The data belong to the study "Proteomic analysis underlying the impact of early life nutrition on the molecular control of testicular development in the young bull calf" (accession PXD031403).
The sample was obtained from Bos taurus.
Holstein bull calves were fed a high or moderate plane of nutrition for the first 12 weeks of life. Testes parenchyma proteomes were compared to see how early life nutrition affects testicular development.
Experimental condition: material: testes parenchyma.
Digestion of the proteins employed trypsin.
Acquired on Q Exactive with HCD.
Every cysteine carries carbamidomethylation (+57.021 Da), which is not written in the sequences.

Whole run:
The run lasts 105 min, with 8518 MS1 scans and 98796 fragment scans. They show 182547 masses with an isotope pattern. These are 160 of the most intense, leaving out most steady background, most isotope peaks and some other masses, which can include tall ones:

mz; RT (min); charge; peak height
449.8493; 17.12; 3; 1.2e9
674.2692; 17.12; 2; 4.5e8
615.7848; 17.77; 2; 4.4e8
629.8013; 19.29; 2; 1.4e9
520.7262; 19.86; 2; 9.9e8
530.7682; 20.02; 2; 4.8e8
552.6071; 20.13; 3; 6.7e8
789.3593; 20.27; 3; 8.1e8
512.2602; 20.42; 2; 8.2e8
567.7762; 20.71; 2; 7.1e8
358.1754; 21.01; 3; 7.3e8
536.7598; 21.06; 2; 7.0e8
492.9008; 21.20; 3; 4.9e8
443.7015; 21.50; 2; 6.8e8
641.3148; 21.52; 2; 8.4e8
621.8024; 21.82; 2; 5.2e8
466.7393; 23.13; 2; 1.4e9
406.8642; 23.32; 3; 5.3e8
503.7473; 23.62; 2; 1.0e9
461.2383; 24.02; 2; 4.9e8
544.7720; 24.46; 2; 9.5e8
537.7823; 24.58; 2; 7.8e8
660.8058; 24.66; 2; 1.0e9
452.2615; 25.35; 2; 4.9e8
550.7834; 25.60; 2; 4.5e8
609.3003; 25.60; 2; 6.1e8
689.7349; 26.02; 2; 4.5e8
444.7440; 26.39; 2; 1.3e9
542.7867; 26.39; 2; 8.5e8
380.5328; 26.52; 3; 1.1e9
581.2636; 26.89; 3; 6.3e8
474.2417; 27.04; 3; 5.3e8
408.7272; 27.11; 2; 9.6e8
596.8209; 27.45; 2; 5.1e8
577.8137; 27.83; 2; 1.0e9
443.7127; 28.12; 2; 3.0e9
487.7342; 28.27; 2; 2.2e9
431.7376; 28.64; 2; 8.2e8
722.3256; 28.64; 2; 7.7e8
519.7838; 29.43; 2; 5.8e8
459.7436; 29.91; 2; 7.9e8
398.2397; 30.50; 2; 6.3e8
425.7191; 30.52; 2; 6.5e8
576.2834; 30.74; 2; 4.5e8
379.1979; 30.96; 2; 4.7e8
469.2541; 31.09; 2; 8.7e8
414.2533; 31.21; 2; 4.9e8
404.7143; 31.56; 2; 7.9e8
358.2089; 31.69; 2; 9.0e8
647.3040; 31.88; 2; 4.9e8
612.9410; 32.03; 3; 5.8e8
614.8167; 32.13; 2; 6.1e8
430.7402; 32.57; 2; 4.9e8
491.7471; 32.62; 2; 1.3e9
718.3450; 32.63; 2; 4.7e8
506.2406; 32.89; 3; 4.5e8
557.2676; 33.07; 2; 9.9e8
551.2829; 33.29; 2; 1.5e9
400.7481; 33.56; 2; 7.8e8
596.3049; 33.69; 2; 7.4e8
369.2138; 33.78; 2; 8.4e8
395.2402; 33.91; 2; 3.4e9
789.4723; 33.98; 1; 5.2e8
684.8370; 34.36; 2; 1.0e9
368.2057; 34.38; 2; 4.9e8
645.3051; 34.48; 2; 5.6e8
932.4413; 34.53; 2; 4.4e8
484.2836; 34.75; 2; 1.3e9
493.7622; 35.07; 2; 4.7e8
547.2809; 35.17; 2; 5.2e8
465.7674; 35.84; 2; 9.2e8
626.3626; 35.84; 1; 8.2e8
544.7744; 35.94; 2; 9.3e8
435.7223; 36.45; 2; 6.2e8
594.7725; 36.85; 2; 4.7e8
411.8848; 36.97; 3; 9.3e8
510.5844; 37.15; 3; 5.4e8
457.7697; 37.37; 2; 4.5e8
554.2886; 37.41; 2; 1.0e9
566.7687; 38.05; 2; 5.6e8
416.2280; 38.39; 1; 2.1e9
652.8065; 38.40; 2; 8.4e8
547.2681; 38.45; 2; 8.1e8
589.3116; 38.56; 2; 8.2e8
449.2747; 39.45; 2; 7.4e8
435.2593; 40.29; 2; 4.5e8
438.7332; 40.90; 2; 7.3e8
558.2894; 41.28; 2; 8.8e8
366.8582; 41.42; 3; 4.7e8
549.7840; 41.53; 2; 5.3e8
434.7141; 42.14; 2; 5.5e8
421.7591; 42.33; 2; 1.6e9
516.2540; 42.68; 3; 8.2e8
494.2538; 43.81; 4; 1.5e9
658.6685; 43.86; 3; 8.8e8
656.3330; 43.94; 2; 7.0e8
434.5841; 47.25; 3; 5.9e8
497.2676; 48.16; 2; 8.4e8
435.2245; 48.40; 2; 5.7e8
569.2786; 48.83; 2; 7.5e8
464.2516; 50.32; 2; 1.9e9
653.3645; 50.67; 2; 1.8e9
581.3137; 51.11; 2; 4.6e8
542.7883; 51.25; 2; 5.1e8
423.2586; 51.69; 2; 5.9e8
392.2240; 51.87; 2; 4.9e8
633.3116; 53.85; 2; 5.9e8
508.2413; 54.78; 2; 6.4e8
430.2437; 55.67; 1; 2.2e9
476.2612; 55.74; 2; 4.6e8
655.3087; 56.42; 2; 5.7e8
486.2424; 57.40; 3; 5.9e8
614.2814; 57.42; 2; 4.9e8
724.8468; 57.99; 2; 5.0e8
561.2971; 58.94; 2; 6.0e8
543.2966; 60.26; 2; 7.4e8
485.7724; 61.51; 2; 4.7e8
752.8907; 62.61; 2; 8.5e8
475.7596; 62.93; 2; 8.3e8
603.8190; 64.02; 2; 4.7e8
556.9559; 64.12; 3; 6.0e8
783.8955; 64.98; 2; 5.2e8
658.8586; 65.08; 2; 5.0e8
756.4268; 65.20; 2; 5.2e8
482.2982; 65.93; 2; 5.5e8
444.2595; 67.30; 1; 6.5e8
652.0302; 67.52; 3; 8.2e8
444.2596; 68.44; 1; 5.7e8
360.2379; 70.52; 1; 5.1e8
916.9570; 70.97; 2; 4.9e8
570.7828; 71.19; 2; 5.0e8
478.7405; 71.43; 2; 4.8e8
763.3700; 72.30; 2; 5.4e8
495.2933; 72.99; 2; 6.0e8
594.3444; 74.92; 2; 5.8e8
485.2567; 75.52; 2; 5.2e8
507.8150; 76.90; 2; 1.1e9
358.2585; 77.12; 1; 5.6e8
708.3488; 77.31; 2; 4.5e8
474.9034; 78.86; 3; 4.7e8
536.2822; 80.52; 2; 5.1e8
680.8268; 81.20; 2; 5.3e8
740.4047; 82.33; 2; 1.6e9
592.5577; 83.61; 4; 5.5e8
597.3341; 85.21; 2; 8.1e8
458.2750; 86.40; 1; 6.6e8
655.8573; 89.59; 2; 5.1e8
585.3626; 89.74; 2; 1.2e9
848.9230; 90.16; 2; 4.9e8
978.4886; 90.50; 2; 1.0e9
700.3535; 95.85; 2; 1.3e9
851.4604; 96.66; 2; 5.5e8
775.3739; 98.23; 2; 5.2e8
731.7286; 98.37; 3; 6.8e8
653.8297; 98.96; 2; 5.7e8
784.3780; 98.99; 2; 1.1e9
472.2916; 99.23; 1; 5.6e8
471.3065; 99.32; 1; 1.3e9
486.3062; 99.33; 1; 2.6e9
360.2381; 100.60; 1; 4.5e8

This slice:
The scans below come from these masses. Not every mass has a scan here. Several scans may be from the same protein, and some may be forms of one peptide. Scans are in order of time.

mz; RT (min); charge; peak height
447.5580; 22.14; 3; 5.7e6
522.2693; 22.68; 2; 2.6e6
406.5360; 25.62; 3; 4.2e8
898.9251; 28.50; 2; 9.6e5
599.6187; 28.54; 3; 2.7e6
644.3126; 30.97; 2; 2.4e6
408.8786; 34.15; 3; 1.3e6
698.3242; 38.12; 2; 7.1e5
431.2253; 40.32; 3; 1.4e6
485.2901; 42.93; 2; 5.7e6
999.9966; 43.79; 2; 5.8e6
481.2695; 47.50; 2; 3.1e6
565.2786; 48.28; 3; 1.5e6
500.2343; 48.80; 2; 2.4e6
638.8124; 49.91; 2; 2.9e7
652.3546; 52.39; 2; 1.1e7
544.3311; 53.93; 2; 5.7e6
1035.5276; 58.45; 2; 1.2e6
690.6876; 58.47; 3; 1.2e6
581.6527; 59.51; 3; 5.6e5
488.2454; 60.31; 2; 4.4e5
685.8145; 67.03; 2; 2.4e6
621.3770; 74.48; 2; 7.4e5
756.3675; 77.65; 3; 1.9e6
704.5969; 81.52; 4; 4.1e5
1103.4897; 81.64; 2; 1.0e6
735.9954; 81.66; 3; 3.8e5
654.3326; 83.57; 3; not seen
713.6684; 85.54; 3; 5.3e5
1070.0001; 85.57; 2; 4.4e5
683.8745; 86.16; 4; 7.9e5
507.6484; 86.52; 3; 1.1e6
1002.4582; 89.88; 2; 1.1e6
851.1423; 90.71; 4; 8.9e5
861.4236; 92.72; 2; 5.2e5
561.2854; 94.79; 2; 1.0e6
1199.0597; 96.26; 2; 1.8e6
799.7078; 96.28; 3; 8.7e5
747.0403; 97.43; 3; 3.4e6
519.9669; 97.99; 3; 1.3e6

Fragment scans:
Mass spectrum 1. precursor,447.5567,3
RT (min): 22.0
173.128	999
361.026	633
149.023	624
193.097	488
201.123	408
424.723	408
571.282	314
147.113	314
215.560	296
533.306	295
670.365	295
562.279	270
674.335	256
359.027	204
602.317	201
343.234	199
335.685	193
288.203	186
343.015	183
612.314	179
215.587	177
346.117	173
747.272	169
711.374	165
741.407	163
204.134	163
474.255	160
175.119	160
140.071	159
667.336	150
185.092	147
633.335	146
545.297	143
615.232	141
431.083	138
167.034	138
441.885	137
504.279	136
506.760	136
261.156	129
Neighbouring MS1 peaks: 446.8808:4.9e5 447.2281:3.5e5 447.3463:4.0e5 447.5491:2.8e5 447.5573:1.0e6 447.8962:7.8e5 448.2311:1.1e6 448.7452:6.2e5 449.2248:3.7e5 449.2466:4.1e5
Call: ETYVHVVHNDK
Confidence in the match: strong, 90%
Alternatives: n/a
Protein: C1QTNF6 protein (C1QTNF6, A7E2Z1)
Identified fragments:
- 147.113: y1 +K
- 612.314: y5
- 711.374: y6 +V
- 424.723: y7^2+ +H
- 474.255: y8^2+ +V
- 441.885: parent-NH3^3+

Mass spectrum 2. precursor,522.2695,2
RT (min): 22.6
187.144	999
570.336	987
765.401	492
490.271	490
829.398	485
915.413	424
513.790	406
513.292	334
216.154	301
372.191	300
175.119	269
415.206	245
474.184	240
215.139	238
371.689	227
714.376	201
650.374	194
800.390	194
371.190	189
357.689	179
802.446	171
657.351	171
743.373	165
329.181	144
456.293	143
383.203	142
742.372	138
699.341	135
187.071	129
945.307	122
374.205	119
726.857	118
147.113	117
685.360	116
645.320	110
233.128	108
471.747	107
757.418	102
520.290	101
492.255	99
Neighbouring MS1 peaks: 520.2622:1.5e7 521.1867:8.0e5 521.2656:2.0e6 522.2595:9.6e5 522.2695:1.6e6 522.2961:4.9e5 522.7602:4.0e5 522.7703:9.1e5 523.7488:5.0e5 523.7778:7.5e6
Call: TLDGHM[+15.9949]VVR
Confidence in the match: very strong, 99%
Alternatives: n/a
Protein: Neural cell adhesion molecule 1 (NCAM1, P31836)
Identified fragments:
- 175.119: y1 +R
- 520.290: y4 +M[+15.9949]VV
- 657.351: y5 +H
- 329.181: y5^2+
- 714.376: y6 +G
- 357.689: y6^2+
- 829.398: y7 +D
- 415.206: y7^2+
- 471.747: y8^2+ +L
- 215.139: b2 +TL
- 456.293: y4-CH4SO
- 650.374: y6-CH4SO
- 765.401: y7-CH4SO
- 383.203: y7-CH4SO^2+
- 187.144: a2
- 490.271: parent-CH4SO^2+

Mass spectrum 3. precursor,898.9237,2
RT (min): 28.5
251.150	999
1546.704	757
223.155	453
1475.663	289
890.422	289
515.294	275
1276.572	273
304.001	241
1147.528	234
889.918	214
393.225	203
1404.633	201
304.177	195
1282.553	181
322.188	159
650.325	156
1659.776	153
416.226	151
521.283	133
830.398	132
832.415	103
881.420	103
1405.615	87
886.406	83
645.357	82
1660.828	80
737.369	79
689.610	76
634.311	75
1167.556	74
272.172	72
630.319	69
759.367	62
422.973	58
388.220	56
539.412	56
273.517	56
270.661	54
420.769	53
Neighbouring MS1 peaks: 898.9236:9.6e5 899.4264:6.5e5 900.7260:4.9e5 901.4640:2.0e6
Call: HLAAQESTEAEDVGSPR
Confidence in the match: very strong, 99%
Alternatives: n/a
Protein: WASH complex subunit 2A (WASHC2A, F1MTG3)
Identified fragments:
- 272.172: y2 +PR
- 416.226: y4 +GS
- 515.294: y5 +V
- 630.319: y6 +D
- 759.367: y7 +E
- 830.398: y8 +A
- 1147.528: y11 +STE
- 1276.572: y12 +E
- 1404.633: y13 +Q
- 1475.663: y14 +A
- 1546.704: y15 +A
- 1659.776: y16 +L
- 251.150: b2 +HL
- 322.188: b3 +A
- 393.225: b4 +A
- 521.283: b5 +Q
- 650.325: b6 +E
- 737.369: b7 +S
- 1282.553: b12
- 304.177: b3-H2O
- 223.155: a2
- 889.918: parent-H2O^2+
- 890.422: parent-NH3^2+

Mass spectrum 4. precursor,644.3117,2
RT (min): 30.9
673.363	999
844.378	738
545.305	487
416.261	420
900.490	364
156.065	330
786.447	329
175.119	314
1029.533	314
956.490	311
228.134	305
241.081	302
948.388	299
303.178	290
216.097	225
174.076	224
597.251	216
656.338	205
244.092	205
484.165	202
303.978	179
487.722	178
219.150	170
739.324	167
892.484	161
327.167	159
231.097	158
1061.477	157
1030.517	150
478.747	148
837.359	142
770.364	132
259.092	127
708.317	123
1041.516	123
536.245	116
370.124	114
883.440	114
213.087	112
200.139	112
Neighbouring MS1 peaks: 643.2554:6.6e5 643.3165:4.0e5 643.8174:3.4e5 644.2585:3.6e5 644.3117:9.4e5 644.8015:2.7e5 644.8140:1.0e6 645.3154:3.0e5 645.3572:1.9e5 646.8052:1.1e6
Call: EEENIQEIQR
Confidence in the match: very strong, 99%
Alternatives: n/a
Protein: Double PHD fingers 3 (DPF3, A0ABI0P5R0)
Identified fragments:
- 175.119: y1 +R
- 303.178: y2 +Q
- 416.261: y3 +I
- 545.305: y4 +E
- 673.363: y5 +Q
- 786.447: y6 +I
- 900.490: y7 +N
- 1029.533: y8 +E
- 259.092: b2 +EE
- 656.338: y5-NH3
- 241.081: b2-H2O
- 370.124: b3-H2O
- 484.165: b4-H2O
- 597.251: b5-H2O
- 231.097: a2
- 200.139: internal NI-CO
- 216.097: internal EN-CO
- 228.134: internal NI
- 244.092: internal EN

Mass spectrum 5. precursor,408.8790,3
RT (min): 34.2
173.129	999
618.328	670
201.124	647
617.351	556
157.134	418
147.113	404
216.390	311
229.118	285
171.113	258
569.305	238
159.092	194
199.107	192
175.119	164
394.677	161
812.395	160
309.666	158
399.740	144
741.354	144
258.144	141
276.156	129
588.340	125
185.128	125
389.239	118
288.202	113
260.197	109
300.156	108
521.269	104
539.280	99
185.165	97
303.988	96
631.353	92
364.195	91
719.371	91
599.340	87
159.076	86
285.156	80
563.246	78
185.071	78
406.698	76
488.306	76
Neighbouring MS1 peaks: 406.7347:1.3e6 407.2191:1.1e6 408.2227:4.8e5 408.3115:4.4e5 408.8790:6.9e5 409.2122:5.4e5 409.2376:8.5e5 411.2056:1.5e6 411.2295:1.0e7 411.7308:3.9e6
Call: ALDLAGDPTSHK
Confidence in the match: very strong, 99%
Alternatives: n/a
Protein: Nuclear protein MDM1 (MDM1, E1B8C7)
Identified fragments:
- 147.113: y1 +K
- 569.305: y5
- 285.156: y5^2+
- 741.354: y7 +GD
- 812.395: y8 +A
- 406.698: y8^2+
- 185.128: b2 +AL
- 300.156: b3 +D
- 157.134: a2

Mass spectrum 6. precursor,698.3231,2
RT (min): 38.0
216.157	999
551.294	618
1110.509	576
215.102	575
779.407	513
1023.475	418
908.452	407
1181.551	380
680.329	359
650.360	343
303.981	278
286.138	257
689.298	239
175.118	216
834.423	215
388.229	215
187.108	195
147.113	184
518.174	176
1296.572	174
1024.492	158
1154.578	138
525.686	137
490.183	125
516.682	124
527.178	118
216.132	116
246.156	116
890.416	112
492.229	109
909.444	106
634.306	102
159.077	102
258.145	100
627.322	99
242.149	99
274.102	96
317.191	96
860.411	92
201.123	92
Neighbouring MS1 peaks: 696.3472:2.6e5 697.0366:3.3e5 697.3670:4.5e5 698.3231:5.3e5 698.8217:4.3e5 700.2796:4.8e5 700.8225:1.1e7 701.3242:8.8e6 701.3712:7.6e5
Call: VDASDEEVYAAAR
Confidence in the match: very strong, 99%
Alternatives: n/a
Protein: Mitochondrial potassium channel ATP-binding subunit (ABCB8, G3MYQ9)
Identified fragments:
- 175.118: y1 +R
- 246.156: y2 +A
- 317.191: y3 +A
- 388.229: y4 +A
- 551.294: y5 +Y
- 650.360: y6 +V
- 779.407: y7 +E
- 908.452: y8 +E
- 1023.475: y9 +D
- 1110.509: y10 +S
- 1181.551: y11 +A
- 1296.572: y12 +D
- 215.102: b2 +VD
- 286.138: b3 +A
- 187.108: a2
- 258.145: a3
- 159.077: internal AS
- 274.102: internal DAS

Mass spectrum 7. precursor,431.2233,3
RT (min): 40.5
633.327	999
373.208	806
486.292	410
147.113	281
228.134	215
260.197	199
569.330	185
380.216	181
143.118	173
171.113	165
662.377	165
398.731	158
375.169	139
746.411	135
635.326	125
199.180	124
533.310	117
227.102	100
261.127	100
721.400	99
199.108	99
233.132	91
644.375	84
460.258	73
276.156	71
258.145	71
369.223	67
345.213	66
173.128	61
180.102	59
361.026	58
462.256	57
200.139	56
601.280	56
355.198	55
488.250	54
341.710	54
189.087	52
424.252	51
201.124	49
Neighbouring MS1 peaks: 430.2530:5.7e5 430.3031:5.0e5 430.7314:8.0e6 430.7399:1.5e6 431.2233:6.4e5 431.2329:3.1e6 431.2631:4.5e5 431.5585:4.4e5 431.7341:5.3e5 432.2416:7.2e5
Call: LGGPGDAFHAPPR
Confidence in the match: weak, 50%
Alternatives: NLVPGESVYGEK, very weak, 15%
More than one sequence is compatible with the scan.
Protein: Alpha-L-iduronidase (IDUA, E1BDR2), if the peptide is right
Identified fragments (top candidate):
- 369.223: y3 +PPR
- 171.113: b2 +LG
- 228.134: b3 +G
- 143.118: a2
- 200.139: a3
Apparently also in the isolation window: GGIM[+15.9949]LPEK (2+), giving y1 147.113, y2 276.156, y3 373.208, b4 375.169, y4 486.292, b5 488.250, y5 633.327, y6 746.411

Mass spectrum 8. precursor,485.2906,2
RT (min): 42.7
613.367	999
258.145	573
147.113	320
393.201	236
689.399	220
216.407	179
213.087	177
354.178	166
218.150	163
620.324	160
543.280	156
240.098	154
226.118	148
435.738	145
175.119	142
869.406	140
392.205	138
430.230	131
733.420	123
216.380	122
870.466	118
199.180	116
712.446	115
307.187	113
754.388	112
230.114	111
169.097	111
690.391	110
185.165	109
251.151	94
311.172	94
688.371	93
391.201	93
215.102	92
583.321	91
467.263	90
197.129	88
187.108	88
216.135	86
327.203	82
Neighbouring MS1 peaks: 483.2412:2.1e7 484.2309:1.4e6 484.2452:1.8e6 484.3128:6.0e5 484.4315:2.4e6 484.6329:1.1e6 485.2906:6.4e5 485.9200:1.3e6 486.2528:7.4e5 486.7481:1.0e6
Call: SGLVPQQIK
Confidence in the match: weak, 40%
Alternatives: n/a
Protein: Vigilin (HDLBP, A0A3Q1NND0), if the peptide is right
Identified fragments:
- 147.113: y1 +K
- 613.367: y5
- 307.187: y5^2+
- 258.145: b3 +SGL
- 354.178: internal PQQ
- 467.263: internal PQQI

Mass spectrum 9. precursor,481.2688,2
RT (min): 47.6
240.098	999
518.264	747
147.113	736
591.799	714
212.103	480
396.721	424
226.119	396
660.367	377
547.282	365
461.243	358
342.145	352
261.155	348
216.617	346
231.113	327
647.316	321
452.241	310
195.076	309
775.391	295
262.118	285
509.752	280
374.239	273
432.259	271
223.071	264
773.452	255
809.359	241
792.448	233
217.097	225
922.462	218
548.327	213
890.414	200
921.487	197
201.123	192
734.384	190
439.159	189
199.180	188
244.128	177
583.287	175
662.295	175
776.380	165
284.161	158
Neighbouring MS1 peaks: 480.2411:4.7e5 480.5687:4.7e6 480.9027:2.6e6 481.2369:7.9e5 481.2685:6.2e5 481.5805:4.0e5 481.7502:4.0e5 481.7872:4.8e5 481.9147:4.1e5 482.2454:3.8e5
Call: TSLLDTGVR
Confidence in the match: strong, 90%
Alternatives: n/a
Protein: Double PHD fingers 3 (DPF3, A0ABI0P5R0)
Identified fragments:
- 432.259: y4
- 547.282: y5 +D
- 660.367: y6 +L
- 773.452: y7 +L
- 284.161: b3-H2O

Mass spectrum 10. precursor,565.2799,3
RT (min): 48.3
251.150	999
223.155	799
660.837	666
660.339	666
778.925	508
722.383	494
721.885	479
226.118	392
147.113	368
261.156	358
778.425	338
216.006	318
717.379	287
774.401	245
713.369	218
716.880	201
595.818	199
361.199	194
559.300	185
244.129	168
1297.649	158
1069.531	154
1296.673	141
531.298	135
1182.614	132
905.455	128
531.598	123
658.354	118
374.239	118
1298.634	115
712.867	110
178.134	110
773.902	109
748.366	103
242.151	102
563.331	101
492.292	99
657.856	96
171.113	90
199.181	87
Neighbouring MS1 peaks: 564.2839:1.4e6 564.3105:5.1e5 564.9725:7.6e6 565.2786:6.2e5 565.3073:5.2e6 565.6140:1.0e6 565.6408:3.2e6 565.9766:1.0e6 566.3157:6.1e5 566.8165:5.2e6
Call: TPAQFDAEELRAAM[+15.9949]K
Confidence in the match: weak, 60%
Alternatives: n/a
Protein: Annexin A1 (ANXA1, P46193), if the peptide is right
Identified fragments:
- 147.113: y1 +K
- 748.366: y13^2+
- 531.598: y14^3+ +P
- 171.113: a2
- 242.151: a3

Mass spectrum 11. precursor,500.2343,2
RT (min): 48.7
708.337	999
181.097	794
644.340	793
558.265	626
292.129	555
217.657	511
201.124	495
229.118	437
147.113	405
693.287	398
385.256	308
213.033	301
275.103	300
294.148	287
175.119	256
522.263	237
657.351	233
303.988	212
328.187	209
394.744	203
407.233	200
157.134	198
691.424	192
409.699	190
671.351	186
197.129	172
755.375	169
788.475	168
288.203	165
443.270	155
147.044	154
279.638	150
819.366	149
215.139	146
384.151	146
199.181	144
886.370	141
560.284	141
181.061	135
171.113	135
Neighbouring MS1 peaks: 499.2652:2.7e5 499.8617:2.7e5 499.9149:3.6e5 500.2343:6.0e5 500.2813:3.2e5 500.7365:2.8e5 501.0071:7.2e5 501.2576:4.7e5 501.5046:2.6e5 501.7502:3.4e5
Call: YQWDIM[+15.9949]K
Confidence in the match: very strong, 99%
Alternatives: n/a
Protein: Leucine--tRNA ligase, cytoplasmic (LARS1, A0A3S5ZPT9)
Identified fragments:
- 147.113: y1 +K
- 294.148: y2 +M[+15.9949]
- 407.233: y3 +I
- 522.263: y4 +D
- 708.337: y5 +W
- 292.129: b2 +YQ
- 644.340: y5-CH4SO
- 819.366: y6-NH3
- 409.699: y6-H2O^2+
- 275.103: b2-NH3

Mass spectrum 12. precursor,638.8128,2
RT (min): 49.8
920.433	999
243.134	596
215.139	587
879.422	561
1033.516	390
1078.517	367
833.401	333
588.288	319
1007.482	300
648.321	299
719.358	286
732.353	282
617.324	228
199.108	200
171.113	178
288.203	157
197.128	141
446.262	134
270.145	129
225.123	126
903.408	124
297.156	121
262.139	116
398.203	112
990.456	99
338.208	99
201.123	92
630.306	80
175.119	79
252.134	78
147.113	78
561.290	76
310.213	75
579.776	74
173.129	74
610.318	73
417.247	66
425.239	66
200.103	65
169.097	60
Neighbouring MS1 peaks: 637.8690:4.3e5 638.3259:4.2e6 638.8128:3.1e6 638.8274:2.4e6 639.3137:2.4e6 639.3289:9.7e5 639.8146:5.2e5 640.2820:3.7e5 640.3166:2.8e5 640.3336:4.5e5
Call: TPAQFDAEELR
Confidence in the match: very strong, 99%
Alternatives: n/a
Protein: Annexin A1 (ANXA1, P46193)
Identified fragments:
- 175.119: y1 +R
- 288.203: y2 +L
- 417.247: y3 +E
- 617.324: y5 +AE
- 732.353: y6 +D
- 879.422: y7 +F
- 1007.482: y8 +Q
- 1078.517: y9 +A
- 588.288: y10^2+ +P
- 199.108: b2 +TP
- 270.145: b3 +A
- 398.203: b4 +Q
- 990.456: y8-NH3
- 579.776: y10-NH3^2+
- 252.134: b3-H2O
- 171.113: a2
- 297.156: internal PAQ

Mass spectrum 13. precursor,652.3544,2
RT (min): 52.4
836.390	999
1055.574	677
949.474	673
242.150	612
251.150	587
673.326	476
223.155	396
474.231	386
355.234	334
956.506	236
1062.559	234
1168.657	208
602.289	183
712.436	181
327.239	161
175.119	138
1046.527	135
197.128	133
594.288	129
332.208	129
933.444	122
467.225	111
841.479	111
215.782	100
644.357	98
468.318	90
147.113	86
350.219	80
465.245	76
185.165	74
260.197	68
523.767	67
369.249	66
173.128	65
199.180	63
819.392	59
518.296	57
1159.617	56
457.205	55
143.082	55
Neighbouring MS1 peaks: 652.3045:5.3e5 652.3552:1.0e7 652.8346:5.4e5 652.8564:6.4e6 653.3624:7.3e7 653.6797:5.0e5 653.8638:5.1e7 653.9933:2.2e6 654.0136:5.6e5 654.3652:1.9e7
Call: AAVILYAQPSDR
Confidence in the match: very strong, 99%
Alternatives: n/a
Protein: C1QTNF6 protein (C1QTNF6, A7E2Z1)
Identified fragments:
- 175.119: y1 +R
- 474.231: y4 +PSD
- 602.289: y5 +Q
- 673.326: y6 +A
- 836.390: y7 +Y
- 949.474: y8 +L
- 1062.559: y9 +I
- 143.082: b2 +AA
- 242.150: b3 +V
- 355.234: b4 +I
- 468.318: b5 +L
- 457.205: y4-NH3
- 327.239: a4

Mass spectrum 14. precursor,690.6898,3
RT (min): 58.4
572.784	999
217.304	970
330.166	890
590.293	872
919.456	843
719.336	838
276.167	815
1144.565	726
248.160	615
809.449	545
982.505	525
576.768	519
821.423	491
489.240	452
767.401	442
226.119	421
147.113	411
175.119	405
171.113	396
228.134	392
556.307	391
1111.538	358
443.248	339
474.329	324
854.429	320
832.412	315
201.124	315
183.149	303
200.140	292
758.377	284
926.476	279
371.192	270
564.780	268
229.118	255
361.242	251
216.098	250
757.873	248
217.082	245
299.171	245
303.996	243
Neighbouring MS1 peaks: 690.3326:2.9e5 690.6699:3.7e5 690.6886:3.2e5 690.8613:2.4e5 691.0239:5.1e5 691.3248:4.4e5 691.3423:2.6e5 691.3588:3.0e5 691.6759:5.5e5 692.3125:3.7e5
Call: AGLSQVPTATPQSLETGEGAR
Confidence in the match: strong, 90%
Alternatives: n/a
Protein: Double PHD fingers 3 (DPF3, A0ABI0P5R0)
Identified fragments:
- 175.119: y1 +R
- 489.240: y5
- 590.293: y6 +T
- 719.336: y7 +E
- 832.412: y8 +L
- 919.456: y9 +S
- 1144.565: y11 +PQ
- 572.784: y11^2+
- 757.873: y15^2+
- 556.307: b6
- 926.476: b10
- 330.166: internal SLE
- 371.192: internal PTAT
- 758.377: y15^2+ iso1

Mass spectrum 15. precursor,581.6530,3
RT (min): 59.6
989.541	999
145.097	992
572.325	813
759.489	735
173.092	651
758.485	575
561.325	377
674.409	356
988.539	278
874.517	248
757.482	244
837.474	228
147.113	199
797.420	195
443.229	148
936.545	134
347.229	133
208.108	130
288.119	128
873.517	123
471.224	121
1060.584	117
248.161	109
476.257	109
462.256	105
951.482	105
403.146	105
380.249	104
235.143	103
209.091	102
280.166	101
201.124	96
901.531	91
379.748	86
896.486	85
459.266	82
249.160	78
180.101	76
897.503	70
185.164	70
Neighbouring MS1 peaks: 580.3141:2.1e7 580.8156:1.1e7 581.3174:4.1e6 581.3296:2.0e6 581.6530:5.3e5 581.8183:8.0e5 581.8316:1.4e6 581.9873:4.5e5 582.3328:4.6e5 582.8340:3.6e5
Call: GIPHSASPVSPDQIPLK
Confidence in the match: weak, 60%
Alternatives: n/a
Protein: Inactive rhomboid protein (RHBDF2, E1BLR4), if the peptide is right
Identified fragments:
- 147.113: y1 +K
- 897.503: y8
Apparently also in the isolation window: QPVYIVDVTK (2+), giving y2 248.161, y3 347.229, y4 462.256, y5 561.325, y6 674.409, y7 837.474, y8 936.545

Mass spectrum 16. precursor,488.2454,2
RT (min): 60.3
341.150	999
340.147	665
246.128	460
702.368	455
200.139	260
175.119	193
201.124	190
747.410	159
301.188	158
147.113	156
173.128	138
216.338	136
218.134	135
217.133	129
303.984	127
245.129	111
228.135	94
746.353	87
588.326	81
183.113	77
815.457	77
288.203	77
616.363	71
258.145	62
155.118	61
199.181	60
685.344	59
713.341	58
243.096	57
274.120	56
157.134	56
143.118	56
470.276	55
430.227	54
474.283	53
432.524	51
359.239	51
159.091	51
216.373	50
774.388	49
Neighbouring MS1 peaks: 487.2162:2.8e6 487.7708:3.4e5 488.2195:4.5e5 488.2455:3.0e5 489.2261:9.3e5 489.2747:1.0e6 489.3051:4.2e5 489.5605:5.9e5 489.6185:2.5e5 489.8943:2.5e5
Call: CLNNWLR
Confidence in the match: very strong, 99%
Alternatives: n/a
Protein: EPM2A interacting protein 1 (EPM2AIP1, A0AAA9T2N9)
Identified fragments:
- 175.119: y1 +R
- 288.203: y2 +L
- 474.283: y3 +W
- 588.326: y4 +N
- 702.368: y5 +N
- 815.457: y6 +L
- 274.120: b2 +CL
- 685.344: y5-NH3
- 246.128: a2
- 159.091: immonium W

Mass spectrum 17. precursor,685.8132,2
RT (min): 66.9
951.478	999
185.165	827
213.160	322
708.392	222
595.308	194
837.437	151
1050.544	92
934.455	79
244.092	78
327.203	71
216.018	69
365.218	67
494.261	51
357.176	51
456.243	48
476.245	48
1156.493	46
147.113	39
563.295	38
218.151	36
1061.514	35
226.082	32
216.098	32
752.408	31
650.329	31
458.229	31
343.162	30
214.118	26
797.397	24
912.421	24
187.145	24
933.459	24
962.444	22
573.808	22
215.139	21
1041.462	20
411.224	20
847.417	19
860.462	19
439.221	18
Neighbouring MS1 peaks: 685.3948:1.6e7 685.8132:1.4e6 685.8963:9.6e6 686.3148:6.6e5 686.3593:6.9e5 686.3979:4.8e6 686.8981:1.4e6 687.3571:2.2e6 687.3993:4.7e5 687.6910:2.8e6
Call: LTDEDFSPFGSR
Confidence in the match: strong, 90%
Alternatives: n/a
Protein: WASH complex subunit 2A (WASHC2A, F1MTG3)
Identified fragments:
- 563.295: y5
- 650.329: y6 +S
- 797.397: y7 +F
- 912.421: y8 +D
- 1041.462: y9 +E
- 1156.493: y10 +D
- 215.139: b2 +LT
- 187.145: a2

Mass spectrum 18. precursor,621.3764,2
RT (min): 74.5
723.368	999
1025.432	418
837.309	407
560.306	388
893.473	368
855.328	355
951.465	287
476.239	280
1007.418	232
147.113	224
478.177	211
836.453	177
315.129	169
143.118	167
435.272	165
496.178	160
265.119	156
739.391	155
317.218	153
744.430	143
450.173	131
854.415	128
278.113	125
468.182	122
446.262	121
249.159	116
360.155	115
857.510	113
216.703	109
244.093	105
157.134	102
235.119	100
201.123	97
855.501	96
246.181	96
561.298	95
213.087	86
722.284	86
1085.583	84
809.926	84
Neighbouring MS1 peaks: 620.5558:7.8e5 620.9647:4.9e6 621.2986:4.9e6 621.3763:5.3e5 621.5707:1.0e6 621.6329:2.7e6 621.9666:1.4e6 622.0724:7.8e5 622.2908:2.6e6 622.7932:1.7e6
Call: AISLLTSPAAGIK
Confidence in the match: strong, 90%
Alternatives: n/a
Protein: Nuclear protein MDM1 (MDM1, E1B8C7)
Identified fragments:
- 147.113: y1 +K
- 317.218: y3 +GI
- 744.430: y8
- 857.510: y9 +L
- 157.134: a2
Apparently also in the isolation window: EDNHPFDLGLYNEAVK (3+), giving y2 246.181, y4 446.262, b4 496.178, y5 560.306, y6 723.368, y7 836.453, b7 855.328, y8 893.473, b9 1025.432

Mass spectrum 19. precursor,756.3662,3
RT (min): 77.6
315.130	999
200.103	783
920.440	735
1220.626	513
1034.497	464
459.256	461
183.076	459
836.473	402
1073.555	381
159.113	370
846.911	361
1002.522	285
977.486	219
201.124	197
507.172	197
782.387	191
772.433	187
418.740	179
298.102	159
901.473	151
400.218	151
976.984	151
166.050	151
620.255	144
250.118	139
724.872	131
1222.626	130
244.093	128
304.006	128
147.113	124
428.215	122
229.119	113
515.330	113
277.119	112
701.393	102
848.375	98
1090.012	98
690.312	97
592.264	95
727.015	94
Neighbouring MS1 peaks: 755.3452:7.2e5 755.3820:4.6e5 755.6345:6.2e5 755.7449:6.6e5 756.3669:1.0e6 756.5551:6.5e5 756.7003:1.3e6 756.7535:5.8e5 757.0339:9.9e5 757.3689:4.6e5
Call: AQDIFEDDIFATEANKPSQK
Confidence in the match: very strong, 99%
Alternatives: n/a
Protein: WASH complex subunit 2A (WASHC2A, F1MTG3)
Identified fragments:
- 147.113: y1 +K
- 459.256: y4 +PSQ
- 701.393: y6 +NK
- 772.433: y7 +A
- 901.473: y8 +E
- 1002.522: y9 +T
- 1073.555: y10 +A
- 1220.626: y11 +F
- 724.872: y13^2+ +DI
- 782.387: y14^2+ +D
- 846.911: y15^2+ +E
- 920.440: y16^2+ +F
- 976.984: y17^2+ +I
- 1034.497: y18^2+ +D
- 200.103: b2 +AQ
- 315.130: b3 +D
- 428.215: b4 +I
- 1090.012: y19-NH3^2+
- 183.076: b2-NH3
- 298.102: b3-NH3
- 400.218: a4
- 201.124: internal DI-CO
- 229.119: internal DI
- 244.093: internal QD
- 277.119: internal FE
- 507.172: internal FEDD
- 977.486: y17^2+ iso1

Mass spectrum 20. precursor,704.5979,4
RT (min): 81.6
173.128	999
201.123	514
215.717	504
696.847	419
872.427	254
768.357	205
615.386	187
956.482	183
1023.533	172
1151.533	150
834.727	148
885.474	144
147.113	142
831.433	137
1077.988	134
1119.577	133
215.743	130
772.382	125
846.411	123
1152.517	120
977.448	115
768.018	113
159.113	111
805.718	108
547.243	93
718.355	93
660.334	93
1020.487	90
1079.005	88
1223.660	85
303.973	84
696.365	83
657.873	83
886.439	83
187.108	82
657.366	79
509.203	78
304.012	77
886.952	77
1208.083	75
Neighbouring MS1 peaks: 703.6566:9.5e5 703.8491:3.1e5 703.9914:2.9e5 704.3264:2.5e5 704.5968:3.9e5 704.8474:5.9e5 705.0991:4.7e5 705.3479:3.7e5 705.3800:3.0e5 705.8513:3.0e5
Call: TVLSLFDEEEDKTEDQSSFQALRK
Confidence in the match: strong, 90%
Alternatives: n/a
Protein: WASH complex subunit 2A (WASHC2A, F1MTG3)
Identified fragments:
- 147.113: y1 +K
- 615.386: y5
- 1020.487: y17^2+
- 1077.988: y18^2+ +D
- 1151.533: y19^2+ +F
- 768.018: y19^3+
- 1208.083: y20^2+ +L
- 805.718: y20^3+
- 834.727: y21^3+ +S
- 872.427: y22^3+ +L
- 201.123: b2 +TV
- 696.847: y12-NH3^2+
- 173.128: a2
- 768.357: y19^3+ iso1

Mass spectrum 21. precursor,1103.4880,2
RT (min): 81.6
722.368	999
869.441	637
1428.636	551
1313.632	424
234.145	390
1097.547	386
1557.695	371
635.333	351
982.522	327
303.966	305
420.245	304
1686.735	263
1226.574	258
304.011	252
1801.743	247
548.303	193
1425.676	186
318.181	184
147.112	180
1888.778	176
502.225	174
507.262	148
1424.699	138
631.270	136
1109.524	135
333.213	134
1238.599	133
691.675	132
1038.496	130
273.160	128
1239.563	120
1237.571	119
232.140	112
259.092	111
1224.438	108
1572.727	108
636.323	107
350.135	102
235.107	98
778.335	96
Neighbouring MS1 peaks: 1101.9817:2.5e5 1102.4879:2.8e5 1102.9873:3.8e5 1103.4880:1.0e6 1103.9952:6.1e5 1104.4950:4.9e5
Call: GLFSDEEDSEDLFSSQSVSK
Confidence in the match: very strong, 99%
Alternatives: n/a
Protein: WASH complex subunit 2A (WASHC2A, F1MTG3)
Identified fragments:
- 147.112: y1 +K
- 234.145: y2 +S
- 333.213: y3 +V
- 420.245: y4 +S
- 548.303: y5 +Q
- 635.333: y6 +S
- 722.368: y7 +S
- 869.441: y8 +F
- 982.522: y9 +L
- 1097.547: y10 +D
- 1226.574: y11 +E
- 1313.632: y12 +S
- 1428.636: y13 +D
- 1557.695: y14 +E
- 1686.735: y15 +E
- 1801.743: y16 +D
- 1888.778: y17 +S
- 318.181: b3 +GLF
- 778.335: b7
- 1224.438: b11
- 502.225: b5-H2O
- 631.270: b6-H2O
- 235.107: internal FS
- 259.092: internal EE
- 350.135: internal FSD

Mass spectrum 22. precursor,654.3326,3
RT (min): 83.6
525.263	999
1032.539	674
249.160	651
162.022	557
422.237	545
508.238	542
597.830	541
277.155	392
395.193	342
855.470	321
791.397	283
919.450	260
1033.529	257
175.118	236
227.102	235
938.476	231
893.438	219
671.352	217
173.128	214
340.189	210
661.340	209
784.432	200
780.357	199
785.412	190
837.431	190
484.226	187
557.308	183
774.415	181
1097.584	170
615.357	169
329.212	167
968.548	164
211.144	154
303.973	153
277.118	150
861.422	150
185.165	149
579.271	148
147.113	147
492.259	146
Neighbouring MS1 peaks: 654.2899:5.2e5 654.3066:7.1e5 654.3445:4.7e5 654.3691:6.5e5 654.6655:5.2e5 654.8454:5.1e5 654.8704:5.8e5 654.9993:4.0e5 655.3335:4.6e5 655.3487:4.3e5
Call: VLSYGPGPLDTDMQQLAR
Confidence in the match: weak, 60%
Alternatives: n/a
Protein: Sepiapterin reductase (SPR, Q17QK8), if the peptide is right
Identified fragments:
- 175.118: y1 +R
- 615.357: y5
- 861.422: y7 +DM
- 185.165: a2
Apparently also in the isolation window: IPELAINPLGDR (2+), giving b2 211.144, b3 340.189, y5 557.308, y7 784.432, y8 855.470, y9 968.548

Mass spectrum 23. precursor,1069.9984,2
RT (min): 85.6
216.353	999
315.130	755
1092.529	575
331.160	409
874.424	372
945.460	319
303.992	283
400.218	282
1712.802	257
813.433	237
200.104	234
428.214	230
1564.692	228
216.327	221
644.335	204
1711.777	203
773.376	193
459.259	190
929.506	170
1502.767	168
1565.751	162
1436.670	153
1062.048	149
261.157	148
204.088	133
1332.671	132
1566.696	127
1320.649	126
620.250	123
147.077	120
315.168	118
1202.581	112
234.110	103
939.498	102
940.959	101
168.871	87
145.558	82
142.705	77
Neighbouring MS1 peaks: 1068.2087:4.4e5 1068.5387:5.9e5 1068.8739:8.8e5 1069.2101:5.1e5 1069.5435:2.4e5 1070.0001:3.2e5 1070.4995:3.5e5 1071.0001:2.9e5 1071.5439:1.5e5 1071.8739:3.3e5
Compared with scan 19, this peptide measures about 128.09 Da lighter. Recurring here: scan 19's b2, b3 and b4. Moved by the same mass: that scan's y4 to 331.160 (y3 here), y7 to 644.335 (y6 here), y8 to 773.376 (y7 here), y9 to 874.424 (y8 here), y10 to 945.460 (y9 here).
Call: AQDIFEDDIFATEANKPSQ
Confidence in the match: very strong, 99%
Alternatives: n/a
Protein: WASH complex subunit 2A (WASHC2A, F1MTG3)
Identified fragments:
- 147.077: y1 +Q
- 234.110: y2 +S
- 331.160: y3 +P
- 459.259: y4 +K
- 644.335: y6 +AN
- 773.376: y7 +E
- 874.424: y8 +T
- 945.460: y9 +A
- 1092.529: y10 +F
- 1320.649: y12 +DI
- 1564.692: y14 +ED
- 1711.777: y15 +F
- 200.104: b2 +AQ
- 315.130: b3 +D
- 428.214: b4 +I
- 1566.696: b14
- 400.218: a4
- 261.157: internal IF

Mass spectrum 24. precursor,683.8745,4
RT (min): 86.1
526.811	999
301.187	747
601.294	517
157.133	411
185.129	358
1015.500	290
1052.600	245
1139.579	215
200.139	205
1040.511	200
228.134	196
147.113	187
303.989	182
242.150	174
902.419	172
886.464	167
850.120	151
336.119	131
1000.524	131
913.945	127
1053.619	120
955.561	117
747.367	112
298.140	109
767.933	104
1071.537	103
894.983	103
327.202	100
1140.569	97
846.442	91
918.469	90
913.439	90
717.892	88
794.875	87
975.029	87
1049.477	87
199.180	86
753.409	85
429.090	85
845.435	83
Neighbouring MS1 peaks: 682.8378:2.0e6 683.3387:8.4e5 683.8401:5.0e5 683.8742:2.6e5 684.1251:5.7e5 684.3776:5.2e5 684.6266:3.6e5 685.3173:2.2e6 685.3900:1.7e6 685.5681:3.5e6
Call: LAGLLQHPDPIVINHVISVDPNDQK
Confidence in the match: strong, 90%
Alternatives: n/a
Protein: SWI/SNF-related matrix-associated actin-dependent regulator of chromatin subfamily D member 2 (SMARCD2, E1BJD1)
Identified fragments:
- 147.113: y1 +K
- 601.294: y5
- 902.419: y8 +SVD
- 1015.500: y9 +I
- 1000.524: y18^2+
- 850.120: y23^3+
- 185.129: b2 +LA
- 242.150: b3 +G
- 157.133: a2
- 327.202: internal VIN

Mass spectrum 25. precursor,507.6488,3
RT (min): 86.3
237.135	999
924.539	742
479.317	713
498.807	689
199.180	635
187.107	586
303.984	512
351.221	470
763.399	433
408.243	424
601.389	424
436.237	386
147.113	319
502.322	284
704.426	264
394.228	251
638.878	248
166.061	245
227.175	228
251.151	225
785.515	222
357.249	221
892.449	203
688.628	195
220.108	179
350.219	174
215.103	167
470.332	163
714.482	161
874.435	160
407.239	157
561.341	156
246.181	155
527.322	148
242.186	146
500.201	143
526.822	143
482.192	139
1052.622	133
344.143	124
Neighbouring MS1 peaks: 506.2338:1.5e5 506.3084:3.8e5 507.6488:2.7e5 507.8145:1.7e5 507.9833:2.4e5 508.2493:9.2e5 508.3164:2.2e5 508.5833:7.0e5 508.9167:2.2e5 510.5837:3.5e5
Call: LLEIKPEVELPLK
Confidence in the match: very strong, 99%
Alternatives: n/a
Protein: Double PHD fingers 3 (DPF3, A0ABI0P5R0)
Identified fragments:
- 147.113: y1 +K
- 357.249: y3 +PL
- 470.332: y4 +L
- 924.539: y8
- 526.822: y9^2+ +K
- 704.426: y12^2+ +LEI
- 227.175: b2 +LL
- 242.186: y2-H2O
- 638.878: y11-H2O^2+
- 199.180: a2
- 527.322: y9^2+ iso1

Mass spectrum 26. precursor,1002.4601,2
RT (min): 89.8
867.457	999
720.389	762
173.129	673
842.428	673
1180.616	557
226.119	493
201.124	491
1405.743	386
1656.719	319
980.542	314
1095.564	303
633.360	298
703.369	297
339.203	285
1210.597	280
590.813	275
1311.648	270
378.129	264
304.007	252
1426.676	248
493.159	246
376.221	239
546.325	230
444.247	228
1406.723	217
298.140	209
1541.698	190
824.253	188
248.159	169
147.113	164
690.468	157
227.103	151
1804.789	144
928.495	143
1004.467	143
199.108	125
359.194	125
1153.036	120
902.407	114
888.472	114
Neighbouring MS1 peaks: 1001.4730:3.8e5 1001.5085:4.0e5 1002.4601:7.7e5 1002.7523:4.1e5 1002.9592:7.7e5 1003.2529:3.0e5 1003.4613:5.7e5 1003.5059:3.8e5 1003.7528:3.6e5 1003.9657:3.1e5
Call: SIFDDDTDDIFSSGIQTK
Confidence in the match: very strong, 99%
Alternatives: n/a
Protein: WASH complex subunit 2A (WASHC2A, F1MTG3)
Identified fragments:
- 147.113: y1 +K
- 248.159: y2 +T
- 376.221: y3 +Q
- 546.325: y5 +GI
- 633.360: y6 +S
- 720.389: y7 +S
- 867.457: y8 +F
- 980.542: y9 +I
- 1095.564: y10 +D
- 1210.597: y11 +D
- 1311.648: y12 +T
- 1426.676: y13 +D
- 1541.698: y14 +D
- 1656.719: y15 +D
- 902.407: y16^2+ +F
- 201.124: b2 +SI
- 359.194: y3-NH3
- 703.369: y7-NH3
- 173.129: a2
- 378.129: internal FDD
- 493.159: internal FDDD

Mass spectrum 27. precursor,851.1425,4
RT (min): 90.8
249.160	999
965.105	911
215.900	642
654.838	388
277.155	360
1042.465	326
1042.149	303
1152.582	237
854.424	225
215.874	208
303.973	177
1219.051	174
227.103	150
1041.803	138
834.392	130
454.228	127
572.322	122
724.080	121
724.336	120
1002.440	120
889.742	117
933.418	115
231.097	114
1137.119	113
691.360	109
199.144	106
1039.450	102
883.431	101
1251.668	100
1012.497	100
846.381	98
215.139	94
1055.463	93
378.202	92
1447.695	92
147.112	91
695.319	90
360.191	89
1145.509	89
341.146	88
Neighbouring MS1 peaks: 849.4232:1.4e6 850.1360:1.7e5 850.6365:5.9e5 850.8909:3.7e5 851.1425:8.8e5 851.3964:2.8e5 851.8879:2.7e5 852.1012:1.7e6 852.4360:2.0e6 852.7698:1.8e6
Call: YITEPEMVFEEHEVNEDIRPMTAFESEK isolated at M+2
Confidence in the match: strong, 90%
Alternatives: n/a
Protein: G-rich sequence factor 1 (GRSF1, A0AAF6DM24)
Identified fragments:
- 147.112: y1 +K
- 654.838: y11^2+
- 883.431: y15^2+
- 1145.509: y19^2+
- 1219.051: y20^2+ +F
- 889.742: y22^3+ +MV
- 965.105: y24^3+ +PE
- 1041.803: y26^3+ +TE
- 277.155: b2 +YI
- 378.202: b3 +T
- 1042.149: b26^3+
- 360.191: b3-H2O
- 249.160: a2
- 846.381: parent-NH3^4+
- 215.139: internal IT
- 227.103: internal EP
- 231.097: internal TE

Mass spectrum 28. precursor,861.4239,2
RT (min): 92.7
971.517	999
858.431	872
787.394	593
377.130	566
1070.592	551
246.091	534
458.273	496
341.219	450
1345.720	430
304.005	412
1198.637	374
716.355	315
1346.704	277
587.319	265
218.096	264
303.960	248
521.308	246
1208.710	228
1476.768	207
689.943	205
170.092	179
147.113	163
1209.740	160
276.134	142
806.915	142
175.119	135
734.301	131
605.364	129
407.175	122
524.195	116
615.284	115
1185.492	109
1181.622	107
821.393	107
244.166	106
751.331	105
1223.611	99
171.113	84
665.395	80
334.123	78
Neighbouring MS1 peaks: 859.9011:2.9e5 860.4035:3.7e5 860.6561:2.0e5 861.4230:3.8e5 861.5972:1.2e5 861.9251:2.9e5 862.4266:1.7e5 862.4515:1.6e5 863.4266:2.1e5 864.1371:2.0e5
Call: NMMFQVLAAEEPSVR
Confidence in the match: very strong, 99%
Alternatives: n/a
Protein: Sepiapterin reductase (SPR, Q17QK8)
Identified fragments:
- 175.119: y1 +R
- 458.273: y4 +PSV
- 587.319: y5 +E
- 716.355: y6 +E
- 787.394: y7 +A
- 858.431: y8 +A
- 971.517: y9 +L
- 1070.592: y10 +V
- 1198.637: y11 +Q
- 1345.720: y12 +F
- 1476.768: y13 +M
- 246.091: b2 +NM
- 377.130: b3 +M
- 524.195: b4 +F
- 751.331: b6 +QV
- 1181.622: y11-NH3
- 734.301: b6-NH3
- 218.096: a2
- 276.134: internal FQ
- 341.219: internal QVL
- 407.175: internal MFQ

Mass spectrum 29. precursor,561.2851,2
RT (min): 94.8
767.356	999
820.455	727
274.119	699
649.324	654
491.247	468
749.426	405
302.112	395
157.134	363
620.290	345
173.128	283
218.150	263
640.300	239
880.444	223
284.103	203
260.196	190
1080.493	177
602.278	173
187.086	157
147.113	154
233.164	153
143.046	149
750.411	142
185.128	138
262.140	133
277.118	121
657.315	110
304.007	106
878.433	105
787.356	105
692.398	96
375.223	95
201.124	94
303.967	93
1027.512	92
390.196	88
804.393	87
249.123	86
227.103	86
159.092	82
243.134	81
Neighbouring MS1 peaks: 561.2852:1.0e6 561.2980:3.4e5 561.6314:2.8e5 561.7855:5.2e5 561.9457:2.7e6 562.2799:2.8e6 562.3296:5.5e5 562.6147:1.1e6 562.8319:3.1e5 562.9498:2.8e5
Call: DWAGGFLDLK
Confidence in the match: very strong, 99%
Alternatives: n/a
Protein: Integrin alpha-L (ITGAL, P61625)
Identified fragments:
- 147.113: y1 +K
- 260.196: y2 +L
- 375.223: y3 +D
- 692.398: y6 +GFL
- 749.426: y7 +G
- 820.455: y8 +A
- 302.112: b2 +DW
- 284.103: b2-H2O
- 274.119: a2
- 159.092: immonium W
Apparently also in the isolation window: AANSLEAFIFETQDK (3+), giving y2 262.140, y3 390.196, y4 491.247, y5 620.290, b7 657.315, y6 767.356, b8 804.393, y7 880.444, y8 1027.512

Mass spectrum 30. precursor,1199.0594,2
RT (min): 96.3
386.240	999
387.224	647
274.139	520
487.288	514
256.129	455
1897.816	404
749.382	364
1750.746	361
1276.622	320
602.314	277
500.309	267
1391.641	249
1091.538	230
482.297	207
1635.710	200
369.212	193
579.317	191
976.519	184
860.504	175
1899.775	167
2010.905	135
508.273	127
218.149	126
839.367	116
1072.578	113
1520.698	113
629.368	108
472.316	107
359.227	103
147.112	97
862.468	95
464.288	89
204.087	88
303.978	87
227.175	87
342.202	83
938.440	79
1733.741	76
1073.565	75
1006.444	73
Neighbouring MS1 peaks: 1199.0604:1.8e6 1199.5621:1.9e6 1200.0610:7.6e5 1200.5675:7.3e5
Call: SSVLLFDDEDGQDNLFDTPAAK
Confidence in the match: very strong, 99%
Alternatives: n/a
Protein: WASH complex subunit 2A (WASHC2A, F1MTG3)
Identified fragments:
- 147.112: y1 +K
- 218.149: y2 +A
- 386.240: y4 +PA
- 487.288: y5 +T
- 602.314: y6 +D
- 749.382: y7 +F
- 862.468: y8 +L
- 976.519: y9 +N
- 1091.538: y10 +D
- 1276.622: y12 +GQ
- 1391.641: y13 +D
- 1520.698: y14 +E
- 1635.710: y15 +D
- 1750.746: y16 +D
- 1897.816: y17 +F
- 2010.905: y18 +L
- 274.139: b3 +SSV
- 387.224: b4 +L
- 500.309: b5 +L
- 1733.741: y16-NH3
- 256.129: b3-H2O
- 369.212: b4-H2O
- 482.297: b5-H2O
- 629.368: b6-H2O
- 359.227: a4
- 472.316: a5
- 227.175: internal LL

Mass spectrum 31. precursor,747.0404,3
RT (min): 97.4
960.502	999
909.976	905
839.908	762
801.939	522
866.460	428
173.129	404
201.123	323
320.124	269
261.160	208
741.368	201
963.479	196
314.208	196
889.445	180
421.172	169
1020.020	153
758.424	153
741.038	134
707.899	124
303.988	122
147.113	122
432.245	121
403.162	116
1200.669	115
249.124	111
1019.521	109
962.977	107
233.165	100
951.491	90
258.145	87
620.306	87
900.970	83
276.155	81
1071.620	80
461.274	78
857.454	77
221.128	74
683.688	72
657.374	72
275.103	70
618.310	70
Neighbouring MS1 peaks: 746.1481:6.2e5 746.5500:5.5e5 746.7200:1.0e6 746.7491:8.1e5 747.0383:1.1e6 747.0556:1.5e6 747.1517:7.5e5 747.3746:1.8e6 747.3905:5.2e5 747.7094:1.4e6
Call: DGFTSESTTLEALLRGEGVEK
Confidence in the match: very strong, 99%
Alternatives: n/a
Protein: Double PHD fingers 3 (DPF3, A0ABI0P5R0)
Identified fragments:
- 147.113: y1 +K
- 276.155: y2 +E
- 432.245: y4 +GV
- 618.310: y6 +GE
- 1071.620: y10
- 1200.669: y11 +E
- 657.374: y12^2+ +L
- 707.899: y13^2+ +T
- 758.424: y14^2+ +T
- 801.939: y15^2+ +S
- 866.460: y16^2+ +E
- 909.976: y17^2+ +S
- 960.502: y18^2+ +T
- 320.124: b3 +DGF
- 421.172: b4 +T
- 258.145: y2-H2O
- 857.454: y16-H2O^2+
- 900.970: y17-H2O^2+
- 951.491: y18-H2O^2+
- 403.162: b4-H2O
- 741.038: parent-H2O^3+
- 741.368: parent-NH3^3+
- 221.128: internal FT-CO
- 249.124: internal FT

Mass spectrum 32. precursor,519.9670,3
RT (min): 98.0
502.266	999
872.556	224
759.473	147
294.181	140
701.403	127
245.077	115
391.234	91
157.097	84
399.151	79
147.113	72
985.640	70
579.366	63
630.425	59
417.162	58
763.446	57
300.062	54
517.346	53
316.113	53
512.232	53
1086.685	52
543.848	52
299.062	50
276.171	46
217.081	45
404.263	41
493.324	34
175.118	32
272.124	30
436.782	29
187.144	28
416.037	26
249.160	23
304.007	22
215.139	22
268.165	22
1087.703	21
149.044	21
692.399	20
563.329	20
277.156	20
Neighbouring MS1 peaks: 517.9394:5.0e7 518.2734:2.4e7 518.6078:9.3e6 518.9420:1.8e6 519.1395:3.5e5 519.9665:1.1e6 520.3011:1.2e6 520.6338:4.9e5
Call: GVDEATIIEILTKR
Confidence in the match: very strong, 99%
Alternatives: n/a
Protein: Annexin A1 (ANXA1, P46193)
Identified fragments:
- 175.118: y1 +R
- 404.263: y3 +TK
- 517.346: y4 +L
- 630.425: y5 +I
- 759.473: y6 +E
- 872.556: y7 +I
- 436.782: y7^2+
- 985.640: y8 +I
- 493.324: y8^2+
- 1086.685: y9 +T
- 543.848: y9^2+
- 579.366: y10^2+ +A
- 701.403: y12^2+ +DE
- 157.097: b2 +GV
- 272.124: b3 +D
- 316.113: internal DEA
- 417.162: internal DEAT

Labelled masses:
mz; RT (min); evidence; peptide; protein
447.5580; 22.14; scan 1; ETYVHVVHNDK; C1QTNF6
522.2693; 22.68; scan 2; TLDGHM[+15.9949]VVR; NCAM1
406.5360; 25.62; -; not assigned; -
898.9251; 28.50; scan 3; HLAAQESTEAEDVGSPR; WASHC2A
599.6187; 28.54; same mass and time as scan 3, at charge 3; HLAAQESTEAEDVGSPR; WASHC2A
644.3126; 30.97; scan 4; EEENIQEIQR; DPF3
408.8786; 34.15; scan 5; ALDLAGDPTSHK; MDM1
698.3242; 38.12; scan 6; VDASDEEVYAAAR; ABCB8
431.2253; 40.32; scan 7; LGGPGDAFHAPPR (only a guess); IDUA, if the peptide is right
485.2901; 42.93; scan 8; SGLVPQQIK (only a guess); HDLBP, if the peptide is right
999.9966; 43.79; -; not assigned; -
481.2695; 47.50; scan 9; TSLLDTGVR; DPF3
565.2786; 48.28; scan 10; TPAQFDAEELRAAM[+15.9949]K (uncertain); ANXA1, if the peptide is right
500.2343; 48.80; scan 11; YQWDIM[+15.9949]K; LARS1
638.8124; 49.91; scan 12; TPAQFDAEELR; ANXA1
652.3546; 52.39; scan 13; AAVILYAQPSDR; C1QTNF6
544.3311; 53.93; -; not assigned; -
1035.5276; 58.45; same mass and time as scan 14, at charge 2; AGLSQVPTATPQSLETGEGAR; DPF3
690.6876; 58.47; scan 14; AGLSQVPTATPQSLETGEGAR; DPF3
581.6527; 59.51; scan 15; GIPHSASPVSPDQIPLK (uncertain); RHBDF2, if the peptide is right
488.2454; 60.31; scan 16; CLNNWLR; EPM2AIP1
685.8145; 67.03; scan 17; LTDEDFSPFGSR; WASHC2A
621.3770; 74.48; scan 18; AISLLTSPAAGIK; MDM1
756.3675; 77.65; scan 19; AQDIFEDDIFATEANKPSQK; WASHC2A
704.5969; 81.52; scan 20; TVLSLFDEEEDKTEDQSSFQALRK; WASHC2A
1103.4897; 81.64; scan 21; GLFSDEEDSEDLFSSQSVSK; WASHC2A
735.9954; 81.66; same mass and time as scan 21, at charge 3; GLFSDEEDSEDLFSSQSVSK; WASHC2A
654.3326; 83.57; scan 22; VLSYGPGPLDTDMQQLAR (uncertain); SPR, if the peptide is right
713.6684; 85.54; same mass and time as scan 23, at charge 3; AQDIFEDDIFATEANKPSQ; WASHC2A
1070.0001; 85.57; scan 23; AQDIFEDDIFATEANKPSQ; WASHC2A
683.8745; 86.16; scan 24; LAGLLQHPDPIVINHVISVDPNDQK; SMARCD2
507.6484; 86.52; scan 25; LLEIKPEVELPLK; DPF3
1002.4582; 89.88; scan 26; SIFDDDTDDIFSSGIQTK; WASHC2A
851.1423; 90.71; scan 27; YITEPEMVFEEHEVNEDIRPMTAFESEK isolated at M+2; GRSF1
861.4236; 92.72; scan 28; NMMFQVLAAEEPSVR; SPR
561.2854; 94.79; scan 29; DWAGGFLDLK; ITGAL
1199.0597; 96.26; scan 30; SSVLLFDDEDGQDNLFDTPAAK; WASHC2A
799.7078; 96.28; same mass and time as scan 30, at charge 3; SSVLLFDDEDGQDNLFDTPAAK; WASHC2A
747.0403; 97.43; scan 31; DGFTSESTTLEALLRGEGVEK; DPF3
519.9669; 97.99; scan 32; GVDEATIIEILTKR; ANXA1

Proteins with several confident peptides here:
- Scans 1 and 13: 2 peptides of C1QTNF6 protein (C1QTNF6, A7E2Z1). These scans cover residues 192-214 of its 266 residues.
- Scans 3, 17, 19, 20, 21, 23, 26 and 30: 8 peptides of WASH complex subunit 2A (WASHC2A, F1MTG3). These scans cover residues 346-357, 534-553, 566-587, 796-819, 1044-1060, 1223-1242 and 1281-1298 of its 1333 residues.
- Scans 4, 9, 14, 25 and 31: 5 peptides of Double PHD fingers 3 (DPF3, A0ABI0P5R0). These scans cover residues 54-74, 81-89, 173-185, 187-207 and 213-222 of its 456 residues.
- Scans 5 and 18: 2 peptides of Nuclear protein MDM1 (MDM1, E1B8C7). These scans cover residues 473-484 and 660-672 of its 796 residues.
- Scans 12 and 32: 2 peptides of Annexin A1 (ANXA1, P46193). These scans cover residues 59-72 and 114-124 of its 346 residues. Scan 10 may belong here too.